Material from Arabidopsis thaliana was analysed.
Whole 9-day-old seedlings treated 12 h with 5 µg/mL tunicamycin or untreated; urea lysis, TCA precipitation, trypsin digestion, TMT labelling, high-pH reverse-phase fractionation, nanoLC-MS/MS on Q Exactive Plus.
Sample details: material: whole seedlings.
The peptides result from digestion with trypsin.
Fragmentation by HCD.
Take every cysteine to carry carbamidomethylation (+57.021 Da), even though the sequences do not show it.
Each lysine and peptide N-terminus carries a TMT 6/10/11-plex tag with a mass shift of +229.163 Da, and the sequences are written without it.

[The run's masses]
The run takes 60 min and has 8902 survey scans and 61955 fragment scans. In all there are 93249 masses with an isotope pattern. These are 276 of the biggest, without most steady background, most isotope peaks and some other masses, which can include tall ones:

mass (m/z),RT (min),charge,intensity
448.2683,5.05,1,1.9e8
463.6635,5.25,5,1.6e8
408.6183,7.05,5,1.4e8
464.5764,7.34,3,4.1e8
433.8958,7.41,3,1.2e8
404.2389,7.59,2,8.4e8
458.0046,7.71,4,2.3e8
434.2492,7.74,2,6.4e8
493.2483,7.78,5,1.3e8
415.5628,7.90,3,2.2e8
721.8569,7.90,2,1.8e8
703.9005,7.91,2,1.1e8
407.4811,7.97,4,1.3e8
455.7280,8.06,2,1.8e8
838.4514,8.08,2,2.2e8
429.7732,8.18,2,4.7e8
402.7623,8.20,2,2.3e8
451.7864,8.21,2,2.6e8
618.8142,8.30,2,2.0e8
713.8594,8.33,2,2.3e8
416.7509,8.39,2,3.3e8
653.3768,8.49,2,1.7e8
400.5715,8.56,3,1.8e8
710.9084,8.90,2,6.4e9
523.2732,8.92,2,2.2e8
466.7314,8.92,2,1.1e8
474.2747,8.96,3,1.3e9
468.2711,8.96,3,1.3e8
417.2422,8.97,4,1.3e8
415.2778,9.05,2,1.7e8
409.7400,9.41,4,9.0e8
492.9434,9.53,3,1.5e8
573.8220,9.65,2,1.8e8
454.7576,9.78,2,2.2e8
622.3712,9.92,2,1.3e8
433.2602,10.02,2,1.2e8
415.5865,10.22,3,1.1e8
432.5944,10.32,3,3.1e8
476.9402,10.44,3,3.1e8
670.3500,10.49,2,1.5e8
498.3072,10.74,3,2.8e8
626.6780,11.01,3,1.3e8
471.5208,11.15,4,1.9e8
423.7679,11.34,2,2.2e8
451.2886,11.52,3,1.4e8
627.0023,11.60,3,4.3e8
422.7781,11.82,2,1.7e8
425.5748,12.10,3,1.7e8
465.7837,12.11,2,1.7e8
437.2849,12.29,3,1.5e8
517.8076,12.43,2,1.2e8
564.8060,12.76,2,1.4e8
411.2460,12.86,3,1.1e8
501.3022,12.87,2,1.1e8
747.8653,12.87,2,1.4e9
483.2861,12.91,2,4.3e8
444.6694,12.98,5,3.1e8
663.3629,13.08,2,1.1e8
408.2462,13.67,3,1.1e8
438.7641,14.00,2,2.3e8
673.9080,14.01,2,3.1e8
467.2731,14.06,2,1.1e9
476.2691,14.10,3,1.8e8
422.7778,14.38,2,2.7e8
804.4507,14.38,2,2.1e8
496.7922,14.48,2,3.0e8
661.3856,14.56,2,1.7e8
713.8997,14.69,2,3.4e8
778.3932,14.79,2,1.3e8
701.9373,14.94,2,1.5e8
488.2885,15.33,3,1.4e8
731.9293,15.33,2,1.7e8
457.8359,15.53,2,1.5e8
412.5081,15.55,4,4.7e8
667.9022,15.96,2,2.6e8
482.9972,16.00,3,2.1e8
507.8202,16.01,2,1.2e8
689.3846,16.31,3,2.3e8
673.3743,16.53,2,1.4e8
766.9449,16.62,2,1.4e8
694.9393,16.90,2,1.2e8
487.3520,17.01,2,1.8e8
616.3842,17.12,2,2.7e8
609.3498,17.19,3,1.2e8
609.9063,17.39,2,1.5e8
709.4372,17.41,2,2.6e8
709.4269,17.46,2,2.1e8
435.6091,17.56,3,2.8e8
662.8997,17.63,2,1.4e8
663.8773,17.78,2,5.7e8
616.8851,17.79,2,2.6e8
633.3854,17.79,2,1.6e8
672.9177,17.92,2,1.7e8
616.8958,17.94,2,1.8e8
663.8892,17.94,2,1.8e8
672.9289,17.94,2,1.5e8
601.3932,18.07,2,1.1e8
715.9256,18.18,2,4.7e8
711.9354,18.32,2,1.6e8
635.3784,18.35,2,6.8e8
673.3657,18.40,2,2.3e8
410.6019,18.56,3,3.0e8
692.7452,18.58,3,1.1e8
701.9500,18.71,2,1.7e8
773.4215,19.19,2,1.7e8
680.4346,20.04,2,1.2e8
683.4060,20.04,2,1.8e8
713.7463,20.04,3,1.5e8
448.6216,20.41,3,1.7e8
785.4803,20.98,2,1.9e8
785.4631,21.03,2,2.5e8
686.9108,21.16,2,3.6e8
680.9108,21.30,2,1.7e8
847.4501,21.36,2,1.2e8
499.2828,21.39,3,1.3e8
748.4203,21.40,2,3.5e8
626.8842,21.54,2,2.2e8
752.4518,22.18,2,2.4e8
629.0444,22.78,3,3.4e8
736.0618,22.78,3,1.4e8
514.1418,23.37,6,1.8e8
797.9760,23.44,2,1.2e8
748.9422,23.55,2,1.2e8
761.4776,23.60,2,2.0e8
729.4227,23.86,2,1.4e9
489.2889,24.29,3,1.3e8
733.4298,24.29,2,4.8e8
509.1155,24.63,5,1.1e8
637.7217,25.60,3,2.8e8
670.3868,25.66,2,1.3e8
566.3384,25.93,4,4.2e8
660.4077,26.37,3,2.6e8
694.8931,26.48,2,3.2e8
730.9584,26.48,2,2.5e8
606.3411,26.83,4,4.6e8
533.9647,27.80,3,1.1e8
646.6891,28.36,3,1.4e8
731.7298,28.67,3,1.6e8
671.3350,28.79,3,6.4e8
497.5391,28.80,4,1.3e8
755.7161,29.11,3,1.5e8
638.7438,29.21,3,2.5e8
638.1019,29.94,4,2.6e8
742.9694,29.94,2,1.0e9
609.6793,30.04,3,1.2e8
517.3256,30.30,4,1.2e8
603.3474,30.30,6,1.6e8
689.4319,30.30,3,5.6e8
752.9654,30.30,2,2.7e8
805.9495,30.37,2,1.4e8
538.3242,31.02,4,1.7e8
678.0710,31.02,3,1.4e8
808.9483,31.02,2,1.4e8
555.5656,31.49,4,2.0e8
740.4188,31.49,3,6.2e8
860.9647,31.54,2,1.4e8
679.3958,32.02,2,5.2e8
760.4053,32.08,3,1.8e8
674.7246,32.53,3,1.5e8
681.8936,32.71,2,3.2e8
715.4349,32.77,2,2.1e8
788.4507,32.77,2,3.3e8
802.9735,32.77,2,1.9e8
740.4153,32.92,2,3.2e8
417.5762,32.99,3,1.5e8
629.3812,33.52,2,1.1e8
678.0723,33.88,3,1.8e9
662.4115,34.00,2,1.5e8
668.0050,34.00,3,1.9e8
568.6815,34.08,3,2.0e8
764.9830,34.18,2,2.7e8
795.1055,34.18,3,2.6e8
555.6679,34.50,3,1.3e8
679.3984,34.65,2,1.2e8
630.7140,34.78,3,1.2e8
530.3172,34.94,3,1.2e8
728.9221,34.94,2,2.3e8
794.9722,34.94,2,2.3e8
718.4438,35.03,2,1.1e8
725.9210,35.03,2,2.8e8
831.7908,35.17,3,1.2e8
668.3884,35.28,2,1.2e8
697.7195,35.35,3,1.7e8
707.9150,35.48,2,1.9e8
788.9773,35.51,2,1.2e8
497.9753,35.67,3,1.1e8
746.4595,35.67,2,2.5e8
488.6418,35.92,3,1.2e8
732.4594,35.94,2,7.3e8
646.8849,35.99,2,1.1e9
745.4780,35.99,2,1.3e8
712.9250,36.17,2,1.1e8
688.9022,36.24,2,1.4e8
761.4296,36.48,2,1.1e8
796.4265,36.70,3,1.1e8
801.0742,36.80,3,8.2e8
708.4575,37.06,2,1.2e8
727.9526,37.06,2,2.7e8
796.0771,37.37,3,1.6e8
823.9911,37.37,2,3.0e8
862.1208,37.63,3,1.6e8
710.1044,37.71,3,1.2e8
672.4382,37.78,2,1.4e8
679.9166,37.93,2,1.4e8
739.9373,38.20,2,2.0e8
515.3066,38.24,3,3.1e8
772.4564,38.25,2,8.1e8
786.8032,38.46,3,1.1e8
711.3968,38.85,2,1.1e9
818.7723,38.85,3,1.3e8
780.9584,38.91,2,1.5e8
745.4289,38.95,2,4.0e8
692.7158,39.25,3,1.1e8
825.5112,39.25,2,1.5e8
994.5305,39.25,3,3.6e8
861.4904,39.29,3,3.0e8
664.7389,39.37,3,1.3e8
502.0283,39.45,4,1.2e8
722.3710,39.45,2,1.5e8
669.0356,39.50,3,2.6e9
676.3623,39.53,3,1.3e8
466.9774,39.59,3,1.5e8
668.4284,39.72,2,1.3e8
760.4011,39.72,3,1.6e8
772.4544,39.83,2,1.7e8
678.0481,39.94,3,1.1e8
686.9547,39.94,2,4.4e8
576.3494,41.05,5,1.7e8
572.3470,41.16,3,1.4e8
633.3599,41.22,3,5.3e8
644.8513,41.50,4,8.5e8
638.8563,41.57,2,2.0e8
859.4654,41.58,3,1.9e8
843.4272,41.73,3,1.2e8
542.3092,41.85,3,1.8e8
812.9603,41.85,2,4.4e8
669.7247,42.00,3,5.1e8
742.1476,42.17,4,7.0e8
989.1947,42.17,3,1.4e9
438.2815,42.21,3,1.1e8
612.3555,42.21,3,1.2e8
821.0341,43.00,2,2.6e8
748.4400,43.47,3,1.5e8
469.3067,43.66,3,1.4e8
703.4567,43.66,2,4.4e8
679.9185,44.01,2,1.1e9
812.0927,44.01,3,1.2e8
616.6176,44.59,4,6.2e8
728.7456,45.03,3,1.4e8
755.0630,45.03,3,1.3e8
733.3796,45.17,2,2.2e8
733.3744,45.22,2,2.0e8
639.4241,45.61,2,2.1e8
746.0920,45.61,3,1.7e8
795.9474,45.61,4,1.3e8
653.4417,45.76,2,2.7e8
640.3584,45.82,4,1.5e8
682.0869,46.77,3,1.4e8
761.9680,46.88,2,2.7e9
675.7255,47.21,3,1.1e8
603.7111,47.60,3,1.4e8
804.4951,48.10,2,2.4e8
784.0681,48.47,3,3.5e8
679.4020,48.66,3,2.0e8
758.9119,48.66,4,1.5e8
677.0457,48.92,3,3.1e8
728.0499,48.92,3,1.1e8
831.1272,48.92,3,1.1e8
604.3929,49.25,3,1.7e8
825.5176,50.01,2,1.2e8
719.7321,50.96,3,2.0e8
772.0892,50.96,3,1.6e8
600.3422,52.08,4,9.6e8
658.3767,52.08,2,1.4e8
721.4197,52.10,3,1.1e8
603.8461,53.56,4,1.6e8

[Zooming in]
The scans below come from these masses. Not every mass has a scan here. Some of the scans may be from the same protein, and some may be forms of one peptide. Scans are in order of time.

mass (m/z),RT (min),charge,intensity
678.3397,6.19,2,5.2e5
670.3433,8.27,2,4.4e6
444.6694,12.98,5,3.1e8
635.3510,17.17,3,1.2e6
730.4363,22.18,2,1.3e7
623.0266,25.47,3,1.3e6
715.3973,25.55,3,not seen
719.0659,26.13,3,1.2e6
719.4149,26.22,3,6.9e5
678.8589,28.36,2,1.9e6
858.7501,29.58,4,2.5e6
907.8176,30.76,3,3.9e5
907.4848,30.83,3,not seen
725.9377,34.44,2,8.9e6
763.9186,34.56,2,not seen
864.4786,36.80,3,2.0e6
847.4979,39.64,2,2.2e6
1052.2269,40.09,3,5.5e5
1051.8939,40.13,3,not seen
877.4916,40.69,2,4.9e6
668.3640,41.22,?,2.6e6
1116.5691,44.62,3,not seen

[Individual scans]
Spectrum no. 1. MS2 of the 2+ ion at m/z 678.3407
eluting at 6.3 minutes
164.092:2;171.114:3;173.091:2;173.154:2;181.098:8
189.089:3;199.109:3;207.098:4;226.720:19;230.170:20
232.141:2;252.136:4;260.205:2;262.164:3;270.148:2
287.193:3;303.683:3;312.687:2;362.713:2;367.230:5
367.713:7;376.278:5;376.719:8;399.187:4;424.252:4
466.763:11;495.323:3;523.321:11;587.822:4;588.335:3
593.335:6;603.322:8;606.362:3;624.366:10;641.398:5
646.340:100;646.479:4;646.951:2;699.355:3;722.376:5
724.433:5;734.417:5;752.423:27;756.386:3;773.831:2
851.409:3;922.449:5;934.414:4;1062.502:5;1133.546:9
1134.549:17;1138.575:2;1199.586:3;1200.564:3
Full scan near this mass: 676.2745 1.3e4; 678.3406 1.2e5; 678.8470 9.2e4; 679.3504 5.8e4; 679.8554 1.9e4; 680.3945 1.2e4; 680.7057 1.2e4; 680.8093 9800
Peptide matches:
  GM[Oxidation]AEEGCK (0.90)
From: Phosphoribosylamine--glycine ligase, chloroplastic (PUR2, P52420)
Assignments:
- precursor-CH4SO²⁺, 646.34
- intact tag, 230.17
- y3, 593.34
- y4, 722.38
- y6, 922.45
- y1, 376.28
- b1, 287.19
- y5, 851.41
- b5-CH4SO, 699.36
- b6-CH4SO, 756.39

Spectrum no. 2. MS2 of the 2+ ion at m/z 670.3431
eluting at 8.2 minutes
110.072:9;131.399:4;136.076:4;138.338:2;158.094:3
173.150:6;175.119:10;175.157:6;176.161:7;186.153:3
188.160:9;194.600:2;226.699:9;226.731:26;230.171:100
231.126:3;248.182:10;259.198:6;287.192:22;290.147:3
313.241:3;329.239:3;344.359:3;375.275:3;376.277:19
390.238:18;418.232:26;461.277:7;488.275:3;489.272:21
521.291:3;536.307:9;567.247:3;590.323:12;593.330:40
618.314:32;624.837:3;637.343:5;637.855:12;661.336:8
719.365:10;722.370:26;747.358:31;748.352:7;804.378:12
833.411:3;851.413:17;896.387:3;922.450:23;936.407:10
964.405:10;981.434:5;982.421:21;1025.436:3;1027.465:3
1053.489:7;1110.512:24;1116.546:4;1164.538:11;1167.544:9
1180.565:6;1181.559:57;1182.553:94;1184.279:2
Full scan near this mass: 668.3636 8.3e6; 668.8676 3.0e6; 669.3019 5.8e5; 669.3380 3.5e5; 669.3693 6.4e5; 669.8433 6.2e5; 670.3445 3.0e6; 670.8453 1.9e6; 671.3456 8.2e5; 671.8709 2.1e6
Relative to scan 1, the neutral mass is about 16.00 Da lighter. Shared peaks include scan 1's b1, y1, y3, y4, y5 and y6.
Peptide matches:
  GMAEEGCK (0.90)
From: Phosphoribosylamine--glycine ligase, chloroplastic (PUR2, P52420)
Assignments:
- intact tag, 230.17
- y3, 593.33
- b4, 618.31
- b5, 747.36
- b2, 418.23
- y4, 722.37
- y6, 922.45
- b1, 287.19
- b3, 489.27
- y1, 376.28
- a2, 390.24
- y5, 851.41
- a4, 590.32
- b6, 804.38
- b7, 964.41
- a5, 719.37
- a7, 936.41
- y2, 536.31
- precursor-H2O²⁺, 661.34
- y7, 1053.49
- a3, 461.28
- b5 iso1, 748.35
- a1, 259.20
- y5-H2O, 833.41

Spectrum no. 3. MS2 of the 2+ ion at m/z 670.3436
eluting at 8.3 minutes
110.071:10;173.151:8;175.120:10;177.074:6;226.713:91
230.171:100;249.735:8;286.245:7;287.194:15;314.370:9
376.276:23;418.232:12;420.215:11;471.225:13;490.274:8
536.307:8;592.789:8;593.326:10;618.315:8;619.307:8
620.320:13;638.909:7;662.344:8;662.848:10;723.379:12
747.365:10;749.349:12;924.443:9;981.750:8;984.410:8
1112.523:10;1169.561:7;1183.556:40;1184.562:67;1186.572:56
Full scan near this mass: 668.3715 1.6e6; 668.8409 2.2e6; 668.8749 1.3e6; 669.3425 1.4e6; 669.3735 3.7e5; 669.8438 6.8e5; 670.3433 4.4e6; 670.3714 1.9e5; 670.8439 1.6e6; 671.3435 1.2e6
Same precursor as scan 2 and at about the same time. The peaks in common include scan 2's b1, b2, b4, b5, y1, y2 and y3.
Peptide matches:
  GMAEEGCK (0.90)
From: Phosphoribosylamine--glycine ligase, chloroplastic (PUR2, P52420)
Assignments:
- intact tag, 230.17
- y1, 376.28
- b1, 287.19
- b2, 418.23
- b5, 747.37
- y3, 593.33
- b4, 618.32
- y2, 536.31

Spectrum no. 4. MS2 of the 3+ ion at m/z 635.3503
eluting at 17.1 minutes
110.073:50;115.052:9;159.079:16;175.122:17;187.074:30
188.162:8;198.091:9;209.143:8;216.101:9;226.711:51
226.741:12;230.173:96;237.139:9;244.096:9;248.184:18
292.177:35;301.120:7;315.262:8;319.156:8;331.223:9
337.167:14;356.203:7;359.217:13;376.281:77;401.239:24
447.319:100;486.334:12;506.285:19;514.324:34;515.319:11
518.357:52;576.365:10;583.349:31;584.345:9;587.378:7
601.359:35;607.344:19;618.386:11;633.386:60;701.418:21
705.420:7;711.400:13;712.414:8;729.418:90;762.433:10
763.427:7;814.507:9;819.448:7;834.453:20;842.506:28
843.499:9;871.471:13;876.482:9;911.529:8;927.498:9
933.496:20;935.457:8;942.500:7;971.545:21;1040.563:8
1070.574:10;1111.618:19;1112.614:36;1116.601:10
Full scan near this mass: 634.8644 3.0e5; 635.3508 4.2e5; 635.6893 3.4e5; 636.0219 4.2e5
Peptide matches:
  GNLSQLEGGGEN[Deamidated]AAK (0.99)
From: LIM domain-containing protein WLIM1 (WLIM1, Q94JX5)
Assignments:
- y2, 447.32
- intact tag, 230.17
- b5, 729.42
- y1, 376.28
- y4, 633.39
- y3, 518.36
- b4, 601.36
- b3, 514.32
- b4-H2O, 583.35
- int EG, 187.07
- b6, 842.51
- b2, 401.24
- b7, 971.55
- a5, 701.42
- y8, 933.50
- int EG-CO, 159.08
- b5-H2O, 711.40
- a3, 486.33
- b3 iso1, 515.32
- y5, 762.43
- int EGG, 244.10
- int SQ-H2O, 198.09
- int GG, 115.05
- a6, 814.51
- b6 iso1, 843.50
- b4-H2O iso1, 584.35
- int SQ, 216.10
- y7, 876.48
- b5-H2O iso1, 712.41
- int EGGG, 301.12
- y5 iso1, 763.43
- y6, 819.45

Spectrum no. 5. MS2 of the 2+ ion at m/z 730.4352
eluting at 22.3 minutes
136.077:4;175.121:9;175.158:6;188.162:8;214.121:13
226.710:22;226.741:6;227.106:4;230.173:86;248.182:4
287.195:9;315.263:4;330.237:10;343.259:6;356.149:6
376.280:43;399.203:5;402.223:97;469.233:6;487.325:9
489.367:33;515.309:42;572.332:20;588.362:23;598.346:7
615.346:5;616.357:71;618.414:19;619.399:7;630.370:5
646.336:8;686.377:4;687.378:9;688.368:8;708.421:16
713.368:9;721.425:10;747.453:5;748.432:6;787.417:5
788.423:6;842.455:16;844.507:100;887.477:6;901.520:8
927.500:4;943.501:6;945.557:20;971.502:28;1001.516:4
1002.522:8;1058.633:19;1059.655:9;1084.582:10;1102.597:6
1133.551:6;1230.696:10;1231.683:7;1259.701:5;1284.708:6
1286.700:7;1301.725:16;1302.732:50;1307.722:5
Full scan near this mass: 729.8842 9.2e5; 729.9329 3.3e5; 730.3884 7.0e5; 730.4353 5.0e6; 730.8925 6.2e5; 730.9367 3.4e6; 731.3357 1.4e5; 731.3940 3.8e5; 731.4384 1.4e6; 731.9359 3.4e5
Peptide matches:
  GDLTPEELK (0.99)
From: Hsp70-Hsp90 organizing protein 2 (HOP2, Q5XEP2) (or a close relative)
Assignments:
- y5, 844.51
- b2, 402.22
- intact tag, 230.17
- b4, 616.36
- y1, 376.28
- b3, 515.31
- y2, 489.37
- b7, 971.50
- a4, 588.36
- y6, 945.56
- y3, 618.41
- y7, 1058.63
- b6, 842.46
- b8, 1084.58
- precursor-H2O²⁺, 721.43
- b1, 287.20
- b4-H2O, 598.35
- a7, 943.50
- int PEE, 356.15
- int PEEL, 469.23
- y4, 747.45
- int PE, 227.11

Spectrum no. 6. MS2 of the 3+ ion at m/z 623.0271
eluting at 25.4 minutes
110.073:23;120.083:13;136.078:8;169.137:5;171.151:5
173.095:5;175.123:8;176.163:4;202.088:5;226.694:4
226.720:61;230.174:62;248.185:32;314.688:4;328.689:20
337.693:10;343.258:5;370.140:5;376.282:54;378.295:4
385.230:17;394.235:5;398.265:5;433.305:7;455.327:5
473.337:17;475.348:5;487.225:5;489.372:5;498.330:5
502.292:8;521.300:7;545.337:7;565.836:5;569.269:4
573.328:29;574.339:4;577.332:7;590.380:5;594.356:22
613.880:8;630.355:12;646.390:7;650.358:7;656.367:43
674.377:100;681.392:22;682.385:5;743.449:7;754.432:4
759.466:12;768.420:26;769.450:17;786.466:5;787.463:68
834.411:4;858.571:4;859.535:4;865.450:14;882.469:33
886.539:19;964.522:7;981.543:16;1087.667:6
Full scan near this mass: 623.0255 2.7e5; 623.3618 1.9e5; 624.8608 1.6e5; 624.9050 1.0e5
Peptide matches:
  GASGATLVVNSSW[Dioxidation]K (0.90)
From: Tripeptidyl-peptidase 2 (TPP2, F4JVN6)
Assignments:
- b6, 674.38
- b7, 787.46
- intact tag, 230.17
- y1, 376.28
- b6-H2O, 656.37
- y5, 882.47
- b5, 573.33
- y4, 768.42
- y2, 594.36
- y3, 681.39
- b8, 886.54
- b7-H2O, 769.45
- y6, 981.54
- y5-NH3, 865.45
- a7, 759.47
- b4, 502.29
- y6-NH3, 964.52
- y2-NH3, 577.33
- a6, 646.39
- a5, 545.34
- int AT, 173.10
- int NS, 202.09
- y3 iso1, 682.39
- b5 iso1, 574.34

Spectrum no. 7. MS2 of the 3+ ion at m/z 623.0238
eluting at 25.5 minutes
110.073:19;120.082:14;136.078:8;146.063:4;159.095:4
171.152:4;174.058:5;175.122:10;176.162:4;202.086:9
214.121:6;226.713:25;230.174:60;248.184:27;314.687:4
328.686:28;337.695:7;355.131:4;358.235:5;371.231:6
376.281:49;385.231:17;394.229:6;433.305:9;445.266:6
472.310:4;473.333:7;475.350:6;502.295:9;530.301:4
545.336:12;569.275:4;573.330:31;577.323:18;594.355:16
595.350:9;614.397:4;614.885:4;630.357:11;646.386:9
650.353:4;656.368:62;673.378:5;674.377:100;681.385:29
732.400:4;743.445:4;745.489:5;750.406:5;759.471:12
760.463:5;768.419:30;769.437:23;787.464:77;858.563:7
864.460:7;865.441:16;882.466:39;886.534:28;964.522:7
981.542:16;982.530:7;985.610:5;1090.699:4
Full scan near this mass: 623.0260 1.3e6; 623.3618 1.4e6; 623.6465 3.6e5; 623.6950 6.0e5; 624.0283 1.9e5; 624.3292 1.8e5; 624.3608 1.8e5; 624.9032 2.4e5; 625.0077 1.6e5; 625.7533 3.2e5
The same precursor as scan 6 and at about the same time. Shared peaks include that scan's b7, b8, y1, y2, y3, y4, y5 and y6.
Peptide matches:
  GASGATLVVNSSW[Dioxidation]K (0.90)
From: Tripeptidyl-peptidase 2 (TPP2, F4JVN6)
Assignments:
- b6, 674.38
- b7, 787.46
- b6-H2O, 656.37
- intact tag, 230.17
- y1, 376.28
- y5, 882.47
- b5, 573.33
- y4, 768.42
- y3, 681.39
- b8, 886.53
- y2-NH3, 577.32
- y6, 981.54
- y5-NH3, 865.44
- y2, 594.36
- a5, 545.34
- a7, 759.47
- int NS, 202.09
- b4, 502.30
- y2 iso1, 595.35
- a6, 646.39
- y5-H2O, 864.46
- y6 iso1, 982.53
- y6-NH3, 964.52
- int VN, 214.12
- b3, 445.27
- y4-H2O, 750.41
- b2, 358.24
- a7 iso1, 760.46
- b9, 985.61
- imm(W), 159.10

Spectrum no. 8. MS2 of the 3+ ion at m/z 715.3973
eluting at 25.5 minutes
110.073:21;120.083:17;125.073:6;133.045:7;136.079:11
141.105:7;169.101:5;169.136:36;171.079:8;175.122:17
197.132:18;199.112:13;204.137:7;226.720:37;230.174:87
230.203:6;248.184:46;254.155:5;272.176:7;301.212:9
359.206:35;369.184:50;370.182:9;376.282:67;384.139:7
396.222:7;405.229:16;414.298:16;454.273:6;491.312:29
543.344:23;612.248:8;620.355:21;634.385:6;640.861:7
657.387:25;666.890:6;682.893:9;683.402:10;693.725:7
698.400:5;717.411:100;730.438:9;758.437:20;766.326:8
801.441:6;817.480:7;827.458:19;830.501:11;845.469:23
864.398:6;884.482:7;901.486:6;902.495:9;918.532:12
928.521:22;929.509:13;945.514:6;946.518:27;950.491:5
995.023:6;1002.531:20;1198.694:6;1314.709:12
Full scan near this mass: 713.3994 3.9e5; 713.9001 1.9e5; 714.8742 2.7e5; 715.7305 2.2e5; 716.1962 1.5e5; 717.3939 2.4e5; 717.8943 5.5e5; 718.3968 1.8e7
Peptide matches:
  ALENTSTPVGDLPEDK (0.99)
From: Tripeptidyl-peptidase 2 (TPP2, F4JVN6)
Assignments:
- y4, 717.41
- intact tag, 230.17
- y1, 376.28
- int PVGD, 369.18
- int PV-CO, 169.14
- y4²⁺, 359.21
- y2, 491.31
- b7, 946.52
- b4, 657.39
- b6, 845.47
- b3, 543.34
- b7-H2O, 928.52
- y3, 620.36
- b5, 758.44
- b6-H2O, 827.46
- int PV, 197.13
- b2, 414.30
- b7-H2O iso1, 929.51
- int TP, 199.11
- b11, 1314.71
- a7, 918.53
- y5, 830.50
- a5, 730.44
- int PVGD iso1, 370.18
- b1, 301.21
- a6, 817.48
- y6, 945.51
- int PVG, 254.16

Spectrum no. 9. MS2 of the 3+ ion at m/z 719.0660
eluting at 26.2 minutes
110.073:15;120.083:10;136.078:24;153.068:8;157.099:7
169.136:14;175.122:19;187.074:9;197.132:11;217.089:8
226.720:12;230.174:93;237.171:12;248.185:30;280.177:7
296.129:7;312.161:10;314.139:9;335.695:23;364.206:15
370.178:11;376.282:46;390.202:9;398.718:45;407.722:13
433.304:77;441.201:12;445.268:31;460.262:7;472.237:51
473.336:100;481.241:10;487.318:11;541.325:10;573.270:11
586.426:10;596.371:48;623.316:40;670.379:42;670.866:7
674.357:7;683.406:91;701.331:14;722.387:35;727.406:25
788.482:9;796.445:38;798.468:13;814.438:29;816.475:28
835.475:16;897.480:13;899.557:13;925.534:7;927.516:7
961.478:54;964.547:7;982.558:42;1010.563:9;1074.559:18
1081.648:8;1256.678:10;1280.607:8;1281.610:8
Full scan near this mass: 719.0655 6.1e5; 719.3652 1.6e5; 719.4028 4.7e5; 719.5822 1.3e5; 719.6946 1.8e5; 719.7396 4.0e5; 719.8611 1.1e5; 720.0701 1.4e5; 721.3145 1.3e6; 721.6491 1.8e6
Peptide matches:
  NTPQGSM[Oxidation]LVGEISYGK (0.99)
From: Tripeptidyl-peptidase 2 (TPP2, F4JVN6)
Assignments:
- intact tag, 230.17
- y4, 683.41
- y2, 433.30
- b7, 961.48
- y3, 596.37
- y1, 376.28
- y7, 982.56
- b4, 670.38
- b2, 445.27
- b6, 814.44
- b5, 727.41
- imm(Y), 136.08
- b8, 1074.56
- y15-H2O²⁺, 897.48
- int PQGS, 370.18
- b8-CH4SO, 1010.56
- int GE, 187.07
- int VG, 157.10
- y7-H2O, 964.55
- y6, 925.53

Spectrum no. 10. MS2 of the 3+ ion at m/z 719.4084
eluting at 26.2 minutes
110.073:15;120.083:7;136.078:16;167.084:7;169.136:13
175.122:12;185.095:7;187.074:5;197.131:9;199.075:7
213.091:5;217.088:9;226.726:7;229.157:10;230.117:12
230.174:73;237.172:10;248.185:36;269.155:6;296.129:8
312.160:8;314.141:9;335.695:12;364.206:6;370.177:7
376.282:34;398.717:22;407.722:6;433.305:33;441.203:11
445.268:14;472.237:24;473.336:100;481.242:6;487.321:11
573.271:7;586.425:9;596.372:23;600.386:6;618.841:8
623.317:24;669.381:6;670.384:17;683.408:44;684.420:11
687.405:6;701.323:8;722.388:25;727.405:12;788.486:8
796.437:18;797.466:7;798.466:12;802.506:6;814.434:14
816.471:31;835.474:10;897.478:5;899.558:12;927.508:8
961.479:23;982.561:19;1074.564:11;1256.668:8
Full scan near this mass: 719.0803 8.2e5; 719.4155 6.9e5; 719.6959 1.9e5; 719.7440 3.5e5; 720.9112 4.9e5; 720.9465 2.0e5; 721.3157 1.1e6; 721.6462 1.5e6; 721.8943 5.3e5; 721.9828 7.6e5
Peptide matches:
  NTPQGSM[Oxidation]LVGEISYGK with an M+1 precursor (0.90)
From: Tripeptidyl-peptidase 2 (TPP2, F4JVN6)
Assignments:
- intact tag, 230.17
- y4, 683.41
- y1, 376.28
- y2, 433.31
- b7, 961.48
- y3, 596.37
- y7, 982.56
- b6-H2O, 796.44
- b4, 670.38
- imm(Y), 136.08
- b2, 445.27
- b6, 814.43
- b5, 727.41
- y4 iso1, 684.42
- b8, 1074.56
- int PQGS, 370.18
- y15-H2O²⁺, 897.48

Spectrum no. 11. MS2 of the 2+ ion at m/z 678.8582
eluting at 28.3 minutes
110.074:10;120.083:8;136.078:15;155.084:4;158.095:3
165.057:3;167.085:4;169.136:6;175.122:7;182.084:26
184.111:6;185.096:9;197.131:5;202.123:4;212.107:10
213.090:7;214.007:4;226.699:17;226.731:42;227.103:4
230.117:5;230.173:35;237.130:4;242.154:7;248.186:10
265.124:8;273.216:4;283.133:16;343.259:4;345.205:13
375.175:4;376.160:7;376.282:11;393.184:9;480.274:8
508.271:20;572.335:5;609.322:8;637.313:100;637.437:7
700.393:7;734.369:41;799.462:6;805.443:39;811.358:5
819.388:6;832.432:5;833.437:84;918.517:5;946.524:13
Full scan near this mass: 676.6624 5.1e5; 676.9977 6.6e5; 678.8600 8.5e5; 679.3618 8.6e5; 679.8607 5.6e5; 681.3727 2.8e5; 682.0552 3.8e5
Peptide matches:
  DYEPVIQTY (0.99)
From: Hsp70-Hsp90 organizing protein 2 (HOP2, Q5XEP2)
Assignments:
- b3, 637.31
- b5, 833.44
- b4, 734.37
- a5, 805.44
- intact tag, 230.17
- y1, 182.08
- b2, 508.27
- y2, 283.13
- imm(Y), 136.08
- b1, 345.21
- b6, 946.52
- int QT-H2O, 212.11
- y3-H2O, 393.18
- y2-H2O, 265.12
- a3, 609.32
- a2, 480.27
- int IQ, 242.15
- int PV-CO, 169.14
- int QT, 230.12
- a6, 918.52
- int PV, 197.13
- int EP, 227.10
- int QT-CO, 202.12

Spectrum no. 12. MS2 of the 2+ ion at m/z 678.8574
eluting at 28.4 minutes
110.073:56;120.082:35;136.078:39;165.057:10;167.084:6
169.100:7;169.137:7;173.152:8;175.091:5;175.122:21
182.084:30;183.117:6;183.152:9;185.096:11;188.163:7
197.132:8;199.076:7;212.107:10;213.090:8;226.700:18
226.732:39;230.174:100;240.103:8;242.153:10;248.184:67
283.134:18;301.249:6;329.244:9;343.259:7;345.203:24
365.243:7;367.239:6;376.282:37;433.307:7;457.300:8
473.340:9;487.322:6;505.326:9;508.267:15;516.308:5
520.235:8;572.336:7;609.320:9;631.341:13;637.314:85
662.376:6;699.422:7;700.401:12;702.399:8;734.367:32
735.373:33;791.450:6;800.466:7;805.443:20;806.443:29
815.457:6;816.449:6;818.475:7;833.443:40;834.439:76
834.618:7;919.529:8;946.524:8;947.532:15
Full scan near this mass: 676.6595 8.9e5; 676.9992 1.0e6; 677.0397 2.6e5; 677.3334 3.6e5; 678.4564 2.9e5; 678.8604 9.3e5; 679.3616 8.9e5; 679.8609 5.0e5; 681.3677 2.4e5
The same precursor as scan 11 and at about the same time. Recurring here: scan 11's b1, b2, b3, b4, b5, b6, y1 and y2.
Peptide matches:
  DYEPVIQTY (0.99)
From: Hsp70-Hsp90 organizing protein 2 (HOP2, Q5XEP2)
Assignments:
- intact tag, 230.17
- b3, 637.31
- b5, 833.44
- imm(Y), 136.08
- b4, 734.37
- y1, 182.08
- b1, 345.20
- a5, 805.44
- y2, 283.13
- b2, 508.27
- a3, 609.32
- b6, 946.52
- y6-H2O, 702.40

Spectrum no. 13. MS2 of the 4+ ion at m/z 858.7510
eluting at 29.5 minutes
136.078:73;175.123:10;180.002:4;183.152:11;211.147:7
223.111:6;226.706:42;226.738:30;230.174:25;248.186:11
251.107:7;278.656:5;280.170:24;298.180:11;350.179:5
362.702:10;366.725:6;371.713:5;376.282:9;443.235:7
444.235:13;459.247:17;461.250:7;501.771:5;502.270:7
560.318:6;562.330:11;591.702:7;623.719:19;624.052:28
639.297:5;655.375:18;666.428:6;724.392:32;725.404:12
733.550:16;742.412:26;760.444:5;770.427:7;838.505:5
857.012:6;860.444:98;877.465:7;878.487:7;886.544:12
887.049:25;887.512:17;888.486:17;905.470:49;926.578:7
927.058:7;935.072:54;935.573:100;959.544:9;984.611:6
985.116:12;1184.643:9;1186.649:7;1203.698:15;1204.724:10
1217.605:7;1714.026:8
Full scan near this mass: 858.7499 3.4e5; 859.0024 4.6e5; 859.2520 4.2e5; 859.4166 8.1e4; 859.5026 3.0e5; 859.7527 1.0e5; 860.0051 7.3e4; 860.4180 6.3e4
Peptide matches:
  DNPVSYPISYVVPPNKPEEDKK (0.99)
From: Tripeptidyl-peptidase 2 (TPP2, F4JVN6)
Assignments:
- y10²⁺ iso1, 935.57
- imm(Y), 136.08
- y10²⁺, 935.07
- b6, 905.47
- b5-H2O, 724.39
- y10³⁺ iso1, 624.05
- b5, 742.41
- y9²⁺ iso1, 887.05
- intact tag, 230.17
- int PIS-H2O, 280.17
- y10³⁺, 623.72
- b4, 655.38
- b2, 459.25
- y2, 733.55
- y6, 1203.70
- y11²⁺ iso1, 985.12
- b5-H2O iso1, 725.40
- y9²⁺, 886.54
- int PIS, 298.18
- b9-H2O, 1184.64
- y19³⁺, 959.54
- y1, 376.28
- a6, 877.47
- int SYPI, 461.25
- y10-NH3²⁺, 926.58
- int PISYV, 560.32
- y11²⁺, 984.61
- int PPNK, 666.43
- int VSY, 350.18

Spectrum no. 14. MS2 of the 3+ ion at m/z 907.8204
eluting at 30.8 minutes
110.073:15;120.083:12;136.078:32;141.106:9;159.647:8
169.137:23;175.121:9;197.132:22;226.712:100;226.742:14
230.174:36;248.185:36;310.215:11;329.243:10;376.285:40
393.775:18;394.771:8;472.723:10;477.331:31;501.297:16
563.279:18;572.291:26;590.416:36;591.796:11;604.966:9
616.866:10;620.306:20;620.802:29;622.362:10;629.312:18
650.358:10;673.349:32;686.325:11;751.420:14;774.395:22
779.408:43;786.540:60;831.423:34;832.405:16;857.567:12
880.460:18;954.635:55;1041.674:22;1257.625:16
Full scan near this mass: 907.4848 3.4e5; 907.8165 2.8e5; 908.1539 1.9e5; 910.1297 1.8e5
Peptide matches:
  VGDGDTGPNTGGMGAYSPAPVLTK with an M+1 precursor (0.99)
From: Phosphoribosylamine--glycine ligase, chloroplastic (PUR2, P52420)
Assignments:
- y5, 786.54
- y7, 954.64
- y1, 376.29
- y3, 590.42
- intact tag, 230.17
- b7, 831.42
- imm(Y), 136.08
- b5, 673.35
- y2, 477.33
- int PV-CO, 169.14
- int PV, 197.13
- y8, 1041.67
- b6, 774.40
- y5²⁺, 393.78
- b3, 501.30
- b12, 1257.63
- y6, 857.57
- int PVL, 310.22
- b1, 329.24

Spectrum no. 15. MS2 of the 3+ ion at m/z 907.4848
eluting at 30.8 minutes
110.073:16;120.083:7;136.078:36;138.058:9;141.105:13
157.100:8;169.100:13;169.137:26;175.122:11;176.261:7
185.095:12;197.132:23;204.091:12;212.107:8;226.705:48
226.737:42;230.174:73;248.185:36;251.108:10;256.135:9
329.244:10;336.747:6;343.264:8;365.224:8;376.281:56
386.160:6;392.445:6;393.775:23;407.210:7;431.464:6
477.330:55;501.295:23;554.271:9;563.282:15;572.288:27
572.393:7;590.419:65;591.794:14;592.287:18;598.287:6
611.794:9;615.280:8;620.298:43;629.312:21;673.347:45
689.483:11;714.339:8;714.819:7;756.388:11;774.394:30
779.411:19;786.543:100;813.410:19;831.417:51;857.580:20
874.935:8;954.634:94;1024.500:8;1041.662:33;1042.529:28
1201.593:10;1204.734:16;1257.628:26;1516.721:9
Peptide matches:
  VGDGDTGPNTGGMGAYSPAPVLTK (0.99)
From: Phosphoribosylamine--glycine ligase, chloroplastic (PUR2, P52420)
Assignments:
- y5, 786.54
- y7, 954.63
- intact tag, 230.17
- y3, 590.42
- y1, 376.28
- y2, 477.33
- b7, 831.42
- b5, 673.35
- imm(Y), 136.08
- y8, 1041.66
- b6, 774.39
- b9, 1042.53
- b12, 1257.63
- int PV-CO, 169.14
- int PV, 197.13
- b3, 501.30
- y5²⁺, 393.78
- y6, 857.58
- b7-H2O, 813.41
- y9, 1204.73
- int PA, 169.10
- int PA-CO, 141.11
- int SP, 185.10
- b6-H2O, 756.39
- y4, 689.48
- int YS, 251.11
- b1, 329.24
- b15, 1516.72
- int TGP, 256.14
- b9-H2O, 1024.50
- int PAPV, 365.22
- int SP-CO, 157.10
- int PN, 212.11

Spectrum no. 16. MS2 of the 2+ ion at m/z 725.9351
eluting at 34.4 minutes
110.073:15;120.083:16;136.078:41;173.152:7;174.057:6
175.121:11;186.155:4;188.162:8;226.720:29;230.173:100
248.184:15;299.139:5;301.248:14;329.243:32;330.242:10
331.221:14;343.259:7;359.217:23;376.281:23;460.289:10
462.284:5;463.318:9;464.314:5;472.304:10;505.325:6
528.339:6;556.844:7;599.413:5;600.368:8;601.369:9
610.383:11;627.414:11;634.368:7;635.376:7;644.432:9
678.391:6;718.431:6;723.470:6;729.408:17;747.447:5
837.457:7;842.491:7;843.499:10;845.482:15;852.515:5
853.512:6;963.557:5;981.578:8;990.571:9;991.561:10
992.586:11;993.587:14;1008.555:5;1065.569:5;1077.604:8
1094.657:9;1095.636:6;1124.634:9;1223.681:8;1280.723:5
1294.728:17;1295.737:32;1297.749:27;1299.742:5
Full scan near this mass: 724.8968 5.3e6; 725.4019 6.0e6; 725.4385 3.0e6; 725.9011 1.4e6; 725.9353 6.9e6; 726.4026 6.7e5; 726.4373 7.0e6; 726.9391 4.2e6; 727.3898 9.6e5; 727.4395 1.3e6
Peptide matches:
  VAAYARQLSSR (0.75)
  TEERISEK with an M+1 precursor (0.10)
  none of these (0.15)
Different peptides fit this precursor.
From: PWWP domain-containing protein (Q9LU29), if the peptide is right
Assignments, taking the likeliest candidate:
- intact tag, 230.17
- imm(Y), 136.08
- b1, 329.24
- y6-NH3, 729.41
- a1, 301.25
- y1, 175.12
- b1 iso1, 330.24
- b6-H2O, 843.50
- b4, 634.37
- y4, 462.28

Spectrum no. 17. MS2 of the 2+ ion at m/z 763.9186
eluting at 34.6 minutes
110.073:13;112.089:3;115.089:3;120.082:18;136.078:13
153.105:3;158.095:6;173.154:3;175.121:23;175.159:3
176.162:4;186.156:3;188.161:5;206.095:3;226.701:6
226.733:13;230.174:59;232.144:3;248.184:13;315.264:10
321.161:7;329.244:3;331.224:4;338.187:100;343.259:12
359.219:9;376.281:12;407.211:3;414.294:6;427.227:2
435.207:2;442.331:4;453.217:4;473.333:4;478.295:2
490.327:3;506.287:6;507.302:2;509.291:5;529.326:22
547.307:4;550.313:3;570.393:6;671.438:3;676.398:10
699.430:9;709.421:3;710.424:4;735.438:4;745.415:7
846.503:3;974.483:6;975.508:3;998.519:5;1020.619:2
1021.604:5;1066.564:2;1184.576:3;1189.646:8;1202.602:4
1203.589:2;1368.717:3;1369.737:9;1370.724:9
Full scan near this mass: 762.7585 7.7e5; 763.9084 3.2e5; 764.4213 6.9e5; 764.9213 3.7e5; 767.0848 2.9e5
Peptide matches:
  LADFSPLTN[Deamidated]YR (0.99)
From: Tripeptidyl-peptidase 2 (TPP2, F4JVN6)
Assignments:
- y2, 338.19
- intact tag, 230.17
- y1, 175.12
- b3, 529.33
- imm(F), 120.08
- imm(Y), 136.08
- b1, 343.26
- b4, 676.40
- a1, 315.26
- b9, 1189.65
- y2-NH3, 321.16
- b5-H2O, 745.42
- y1-NH3, 158.10
- b2, 414.29
- y3, 453.22
- imm(R-NH3), 112.09
- y10, 1184.58
- int PLTN[Deamidated], 427.23
- y3-H2O, 435.21

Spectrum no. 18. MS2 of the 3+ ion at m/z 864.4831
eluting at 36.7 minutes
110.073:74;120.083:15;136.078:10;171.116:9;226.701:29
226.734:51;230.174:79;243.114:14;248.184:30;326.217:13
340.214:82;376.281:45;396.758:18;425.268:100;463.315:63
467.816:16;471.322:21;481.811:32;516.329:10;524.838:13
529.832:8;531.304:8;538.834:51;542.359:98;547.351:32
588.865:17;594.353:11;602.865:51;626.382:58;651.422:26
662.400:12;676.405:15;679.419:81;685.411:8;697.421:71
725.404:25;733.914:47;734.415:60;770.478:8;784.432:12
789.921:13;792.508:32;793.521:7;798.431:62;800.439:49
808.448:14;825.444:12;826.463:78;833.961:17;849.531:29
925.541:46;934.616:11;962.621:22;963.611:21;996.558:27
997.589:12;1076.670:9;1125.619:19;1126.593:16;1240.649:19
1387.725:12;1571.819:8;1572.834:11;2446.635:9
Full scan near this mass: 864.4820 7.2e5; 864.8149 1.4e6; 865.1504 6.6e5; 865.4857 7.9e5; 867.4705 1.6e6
Peptide matches:
  LGAAHLGLNQFDEAVEAYSK (0.99)
From: Hsp70-Hsp90 organizing protein 2 (HOP2, Q5XEP2)
Assignments:
- b7²⁺, 425.27
- b4, 542.36
- b5²⁺, 340.21
- b5, 679.42
- intact tag, 230.17
- y5, 826.46
- imm(H), 110.07
- y4, 697.42
- y2, 463.32
- b13²⁺, 798.43
- b12²⁺ iso1, 734.42
- y3, 626.38
- b9²⁺, 538.83
- b10²⁺, 602.87
- b12²⁺, 733.91
- y6, 925.54
- y1, 376.28
- b6, 792.51
- b8²⁺, 481.81
- b7, 849.53
- a5, 651.42
- b12-NH3²⁺, 725.40
- b8, 962.62
- b3, 471.32
- b8 iso1, 963.61
- y8, 1125.62
- y9, 1240.65
- b6²⁺, 396.76
- b14²⁺, 833.96
- b11²⁺, 676.41
- imm(F), 120.08
- int NQ, 243.11
- y5-H2O, 808.45
- b13-NH3²⁺, 789.92
- b14-NH3²⁺, 825.44
- y10, 1387.73
- a8, 934.62
- b10-NH3²⁺, 594.35
- imm(Y), 136.08
- int LG, 171.12
- b9, 1076.67
- b9-H2O²⁺, 529.83
- b6 iso1, 793.52

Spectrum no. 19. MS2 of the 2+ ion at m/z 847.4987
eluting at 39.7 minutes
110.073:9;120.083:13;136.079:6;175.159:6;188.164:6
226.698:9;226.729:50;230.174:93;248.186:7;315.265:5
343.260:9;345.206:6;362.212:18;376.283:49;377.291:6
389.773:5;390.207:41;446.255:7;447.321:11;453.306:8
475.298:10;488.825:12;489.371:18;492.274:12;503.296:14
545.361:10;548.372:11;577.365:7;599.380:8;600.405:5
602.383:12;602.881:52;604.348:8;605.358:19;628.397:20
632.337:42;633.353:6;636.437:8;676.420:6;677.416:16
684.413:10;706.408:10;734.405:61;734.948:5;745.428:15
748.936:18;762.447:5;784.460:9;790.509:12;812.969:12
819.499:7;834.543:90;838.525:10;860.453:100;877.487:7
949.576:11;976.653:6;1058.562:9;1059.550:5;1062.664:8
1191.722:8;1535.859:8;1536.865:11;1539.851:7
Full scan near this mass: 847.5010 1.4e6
Peptide matches:
  CIELDPTFLK (0.99)
From: Hsp70-Hsp90 organizing protein 2 (HOP2, Q5XEP2)
Assignments:
- b5, 860.45
- intact tag, 230.17
- y5, 834.54
- y1, 376.28
- b3, 632.34
- b1, 390.21
- a1, 362.21
- y2, 489.37
- b4, 745.43
- b2, 503.30
- imm(F), 120.08
- y6, 949.58
- y6²⁺, 475.30
- b7, 1058.56
- y8, 1191.72
- y3, 636.44
- y7, 1062.66
- a3, 604.35
- y1 iso1, 377.29
- b7 iso1, 1059.55

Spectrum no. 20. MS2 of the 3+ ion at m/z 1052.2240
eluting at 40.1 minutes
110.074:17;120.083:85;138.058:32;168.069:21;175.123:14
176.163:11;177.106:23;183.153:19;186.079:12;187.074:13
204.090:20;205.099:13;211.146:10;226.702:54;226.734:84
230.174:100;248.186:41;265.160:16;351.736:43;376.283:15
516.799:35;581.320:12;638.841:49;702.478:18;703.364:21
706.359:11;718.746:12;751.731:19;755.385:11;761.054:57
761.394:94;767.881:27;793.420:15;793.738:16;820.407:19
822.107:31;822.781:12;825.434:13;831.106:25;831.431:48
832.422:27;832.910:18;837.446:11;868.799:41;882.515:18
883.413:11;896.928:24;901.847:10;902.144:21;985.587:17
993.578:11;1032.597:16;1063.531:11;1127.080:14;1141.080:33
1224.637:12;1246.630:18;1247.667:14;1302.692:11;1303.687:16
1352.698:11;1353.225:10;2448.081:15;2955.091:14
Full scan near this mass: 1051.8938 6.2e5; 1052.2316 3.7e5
Peptide matches:
  KDQSDEDEEEEMKPILVEGFV with an M+1 precursor (0.99)
From: At1g15230/F9L1_18 (At1g15230, Q9XI45)
Assignments:
- intact tag, 230.17
- imm(F), 120.08
- b7²⁺, 638.84
- b2²⁺, 351.74
- b5²⁺, 516.80
- b13²⁺, 1141.08
- b9²⁺, 767.88
- b11²⁺, 896.93
- b8²⁺, 703.36
- b2, 702.48
- y2, 265.16
- b5, 1032.60
- b6²⁺, 581.32
- b16²⁺, 1302.69

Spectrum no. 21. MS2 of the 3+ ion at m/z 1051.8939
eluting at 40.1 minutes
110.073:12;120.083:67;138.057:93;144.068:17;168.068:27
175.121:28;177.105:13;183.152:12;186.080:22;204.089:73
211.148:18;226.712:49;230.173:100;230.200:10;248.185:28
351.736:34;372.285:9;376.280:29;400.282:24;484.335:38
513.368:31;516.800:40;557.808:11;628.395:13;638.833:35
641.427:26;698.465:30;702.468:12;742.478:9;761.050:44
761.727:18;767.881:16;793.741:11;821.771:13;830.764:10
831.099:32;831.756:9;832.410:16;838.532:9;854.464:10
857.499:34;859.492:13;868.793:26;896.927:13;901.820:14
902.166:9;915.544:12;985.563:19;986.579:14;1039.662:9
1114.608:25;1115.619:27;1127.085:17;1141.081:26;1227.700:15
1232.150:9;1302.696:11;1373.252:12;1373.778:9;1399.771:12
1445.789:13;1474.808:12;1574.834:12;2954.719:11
Peptide matches:
  KDQSDEDEEEEMKPILVEGFV (0.90)
From: At1g15230/F9L1_18 (At1g15230, Q9XI45)
Assignments:
- intact tag, 230.17
- imm(F), 120.08
- b5²⁺, 516.80
- b7²⁺, 638.83
- b2²⁺, 351.74
- b13²⁺, 1141.08
- b9²⁺, 767.88
- b10²⁺, 832.41
- b11²⁺, 896.93
- b2, 702.47
- b16²⁺, 1302.70

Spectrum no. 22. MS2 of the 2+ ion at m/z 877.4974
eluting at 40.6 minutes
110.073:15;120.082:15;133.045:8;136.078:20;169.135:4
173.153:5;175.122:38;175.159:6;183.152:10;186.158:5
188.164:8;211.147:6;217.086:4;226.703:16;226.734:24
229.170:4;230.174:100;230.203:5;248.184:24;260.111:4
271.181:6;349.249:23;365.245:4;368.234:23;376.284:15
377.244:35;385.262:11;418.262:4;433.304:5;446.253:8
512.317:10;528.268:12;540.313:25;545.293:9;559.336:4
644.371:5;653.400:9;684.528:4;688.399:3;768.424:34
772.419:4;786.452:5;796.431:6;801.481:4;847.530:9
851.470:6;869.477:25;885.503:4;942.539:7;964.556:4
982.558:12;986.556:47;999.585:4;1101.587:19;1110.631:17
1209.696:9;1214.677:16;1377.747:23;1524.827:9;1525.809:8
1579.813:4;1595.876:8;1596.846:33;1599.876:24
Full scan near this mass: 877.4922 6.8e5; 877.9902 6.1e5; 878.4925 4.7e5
Peptide matches:
  FYIDTLQVCPLR (0.99)
From: Tripeptidyl-peptidase 2 (TPP2, F4JVN6)
Assignments:
- intact tag, 230.17
- y8, 986.56
- y1, 175.12
- b1, 377.24
- b4, 768.42
- b5, 869.48
- b2, 540.31
- y11, 1377.75
- a1, 349.25
- y3-NH3, 368.23
- imm(Y), 136.08
- y9, 1101.59
- b7, 1110.63
- y10, 1214.68
- imm(F), 120.08
- y4-NH3, 528.27
- b6, 982.56
- y3, 385.26
- a2, 512.32
- int PL-CO, 183.15
- b8, 1209.70
- b3, 653.40
- y4, 545.29
- imm(C(cam)), 133.05
- int PL, 211.15
- b5-H2O, 851.47
- y2-NH3, 271.18
- y5, 644.37
- y6, 772.42
- y7, 885.50
- int DT, 217.09
- b6-H2O, 964.56
- int VC, 260.11

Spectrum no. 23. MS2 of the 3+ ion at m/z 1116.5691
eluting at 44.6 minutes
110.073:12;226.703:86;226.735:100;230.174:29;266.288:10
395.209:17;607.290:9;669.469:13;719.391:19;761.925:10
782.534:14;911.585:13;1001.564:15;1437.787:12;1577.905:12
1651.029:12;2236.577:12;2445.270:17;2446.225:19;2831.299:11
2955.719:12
Peptide matches:
  ALIAALEHNCDLVNM[Oxidation]SYGEPALLPDYGR (0.90)
From: Tripeptidyl-peptidase 2 (TPP2, F4JVN6)
Assignments:
- intact tag, 230.17
- b11²⁺, 719.39
- y3, 395.21
- y9, 1001.56
- b6, 782.53
- b5, 669.47
- b7, 911.59
- imm(H), 110.07
- b11, 1437.79
- y5, 607.29

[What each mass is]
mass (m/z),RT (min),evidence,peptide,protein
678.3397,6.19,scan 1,GM[Oxidation]AEEGCK,PUR2
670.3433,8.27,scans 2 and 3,GMAEEGCK,PUR2
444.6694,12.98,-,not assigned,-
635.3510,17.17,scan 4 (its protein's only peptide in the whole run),GNLSQLEGGGEN[Deamidated]AAK,WLIM1 (rests on one peptide)
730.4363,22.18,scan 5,GDLTPEELK,HOP2 (or a close relative)
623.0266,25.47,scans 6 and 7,GASGATLVVNSSW[Dioxidation]K,TPP2
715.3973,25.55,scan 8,ALENTSTPVGDLPEDK,TPP2
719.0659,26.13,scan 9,NTPQGSM[Oxidation]LVGEISYGK,TPP2
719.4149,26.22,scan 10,NTPQGSM[Oxidation]LVGEISYGK with an M+1 precursor,TPP2
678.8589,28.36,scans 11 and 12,DYEPVIQTY,HOP2
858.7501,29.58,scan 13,DNPVSYPISYVVPPNKPEEDKK,TPP2
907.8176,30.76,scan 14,VGDGDTGPNTGGMGAYSPAPVLTK with an M+1 precursor,PUR2
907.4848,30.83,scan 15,VGDGDTGPNTGGMGAYSPAPVLTK,PUR2
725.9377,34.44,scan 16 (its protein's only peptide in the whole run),VAAYARQLSSR (uncertain),"PWWP domain-containing protein (Q9LU29), if the peptide is right (rests on one peptide)"
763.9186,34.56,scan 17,LADFSPLTN[Deamidated]YR,TPP2
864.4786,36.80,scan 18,LGAAHLGLNQFDEAVEAYSK,HOP2
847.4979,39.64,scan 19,CIELDPTFLK,HOP2
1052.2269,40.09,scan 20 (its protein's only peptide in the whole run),KDQSDEDEEEEMKPILVEGFV with an M+1 precursor,At1g15230/F9L1_18 (Q9XI45) (rests on one peptide)
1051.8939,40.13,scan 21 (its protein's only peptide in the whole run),KDQSDEDEEEEMKPILVEGFV,At1g15230/F9L1_18 (Q9XI45) (rests on one peptide)
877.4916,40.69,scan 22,FYIDTLQVCPLR,TPP2
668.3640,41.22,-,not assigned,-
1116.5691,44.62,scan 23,ALIAALEHNCDLVNM[Oxidation]SYGEPALLPDYGR,TPP2

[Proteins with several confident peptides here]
- Scans 1, 2, 3, 14 and 15: 2 peptides of Phosphoribosylamine--glycine ligase, chloroplastic (PUR2, P52420). These scans cover residues 313-336 and 353-360 of its 532 residues.
- Scans 5, 11, 12, 18 and 19: 4 peptides of Hsp70-Hsp90 organizing protein 2 (HOP2, Q5XEP2). These scans cover residues 76-95, 337-345, 442-451 and 503-511 of its 571 residues. 1 of the peptides could also come from a close relative.
- Scans 6, 7, 8, 9, 10, 13, 17, 22 and 23: 7 peptides of Tripeptidyl-peptidase 2 (TPP2, F4JVN6). These scans cover residues 193-206, 326-336, 421-448, 590-605, 806-817, 1080-1095 and 1108-1129 of its 1380 residues.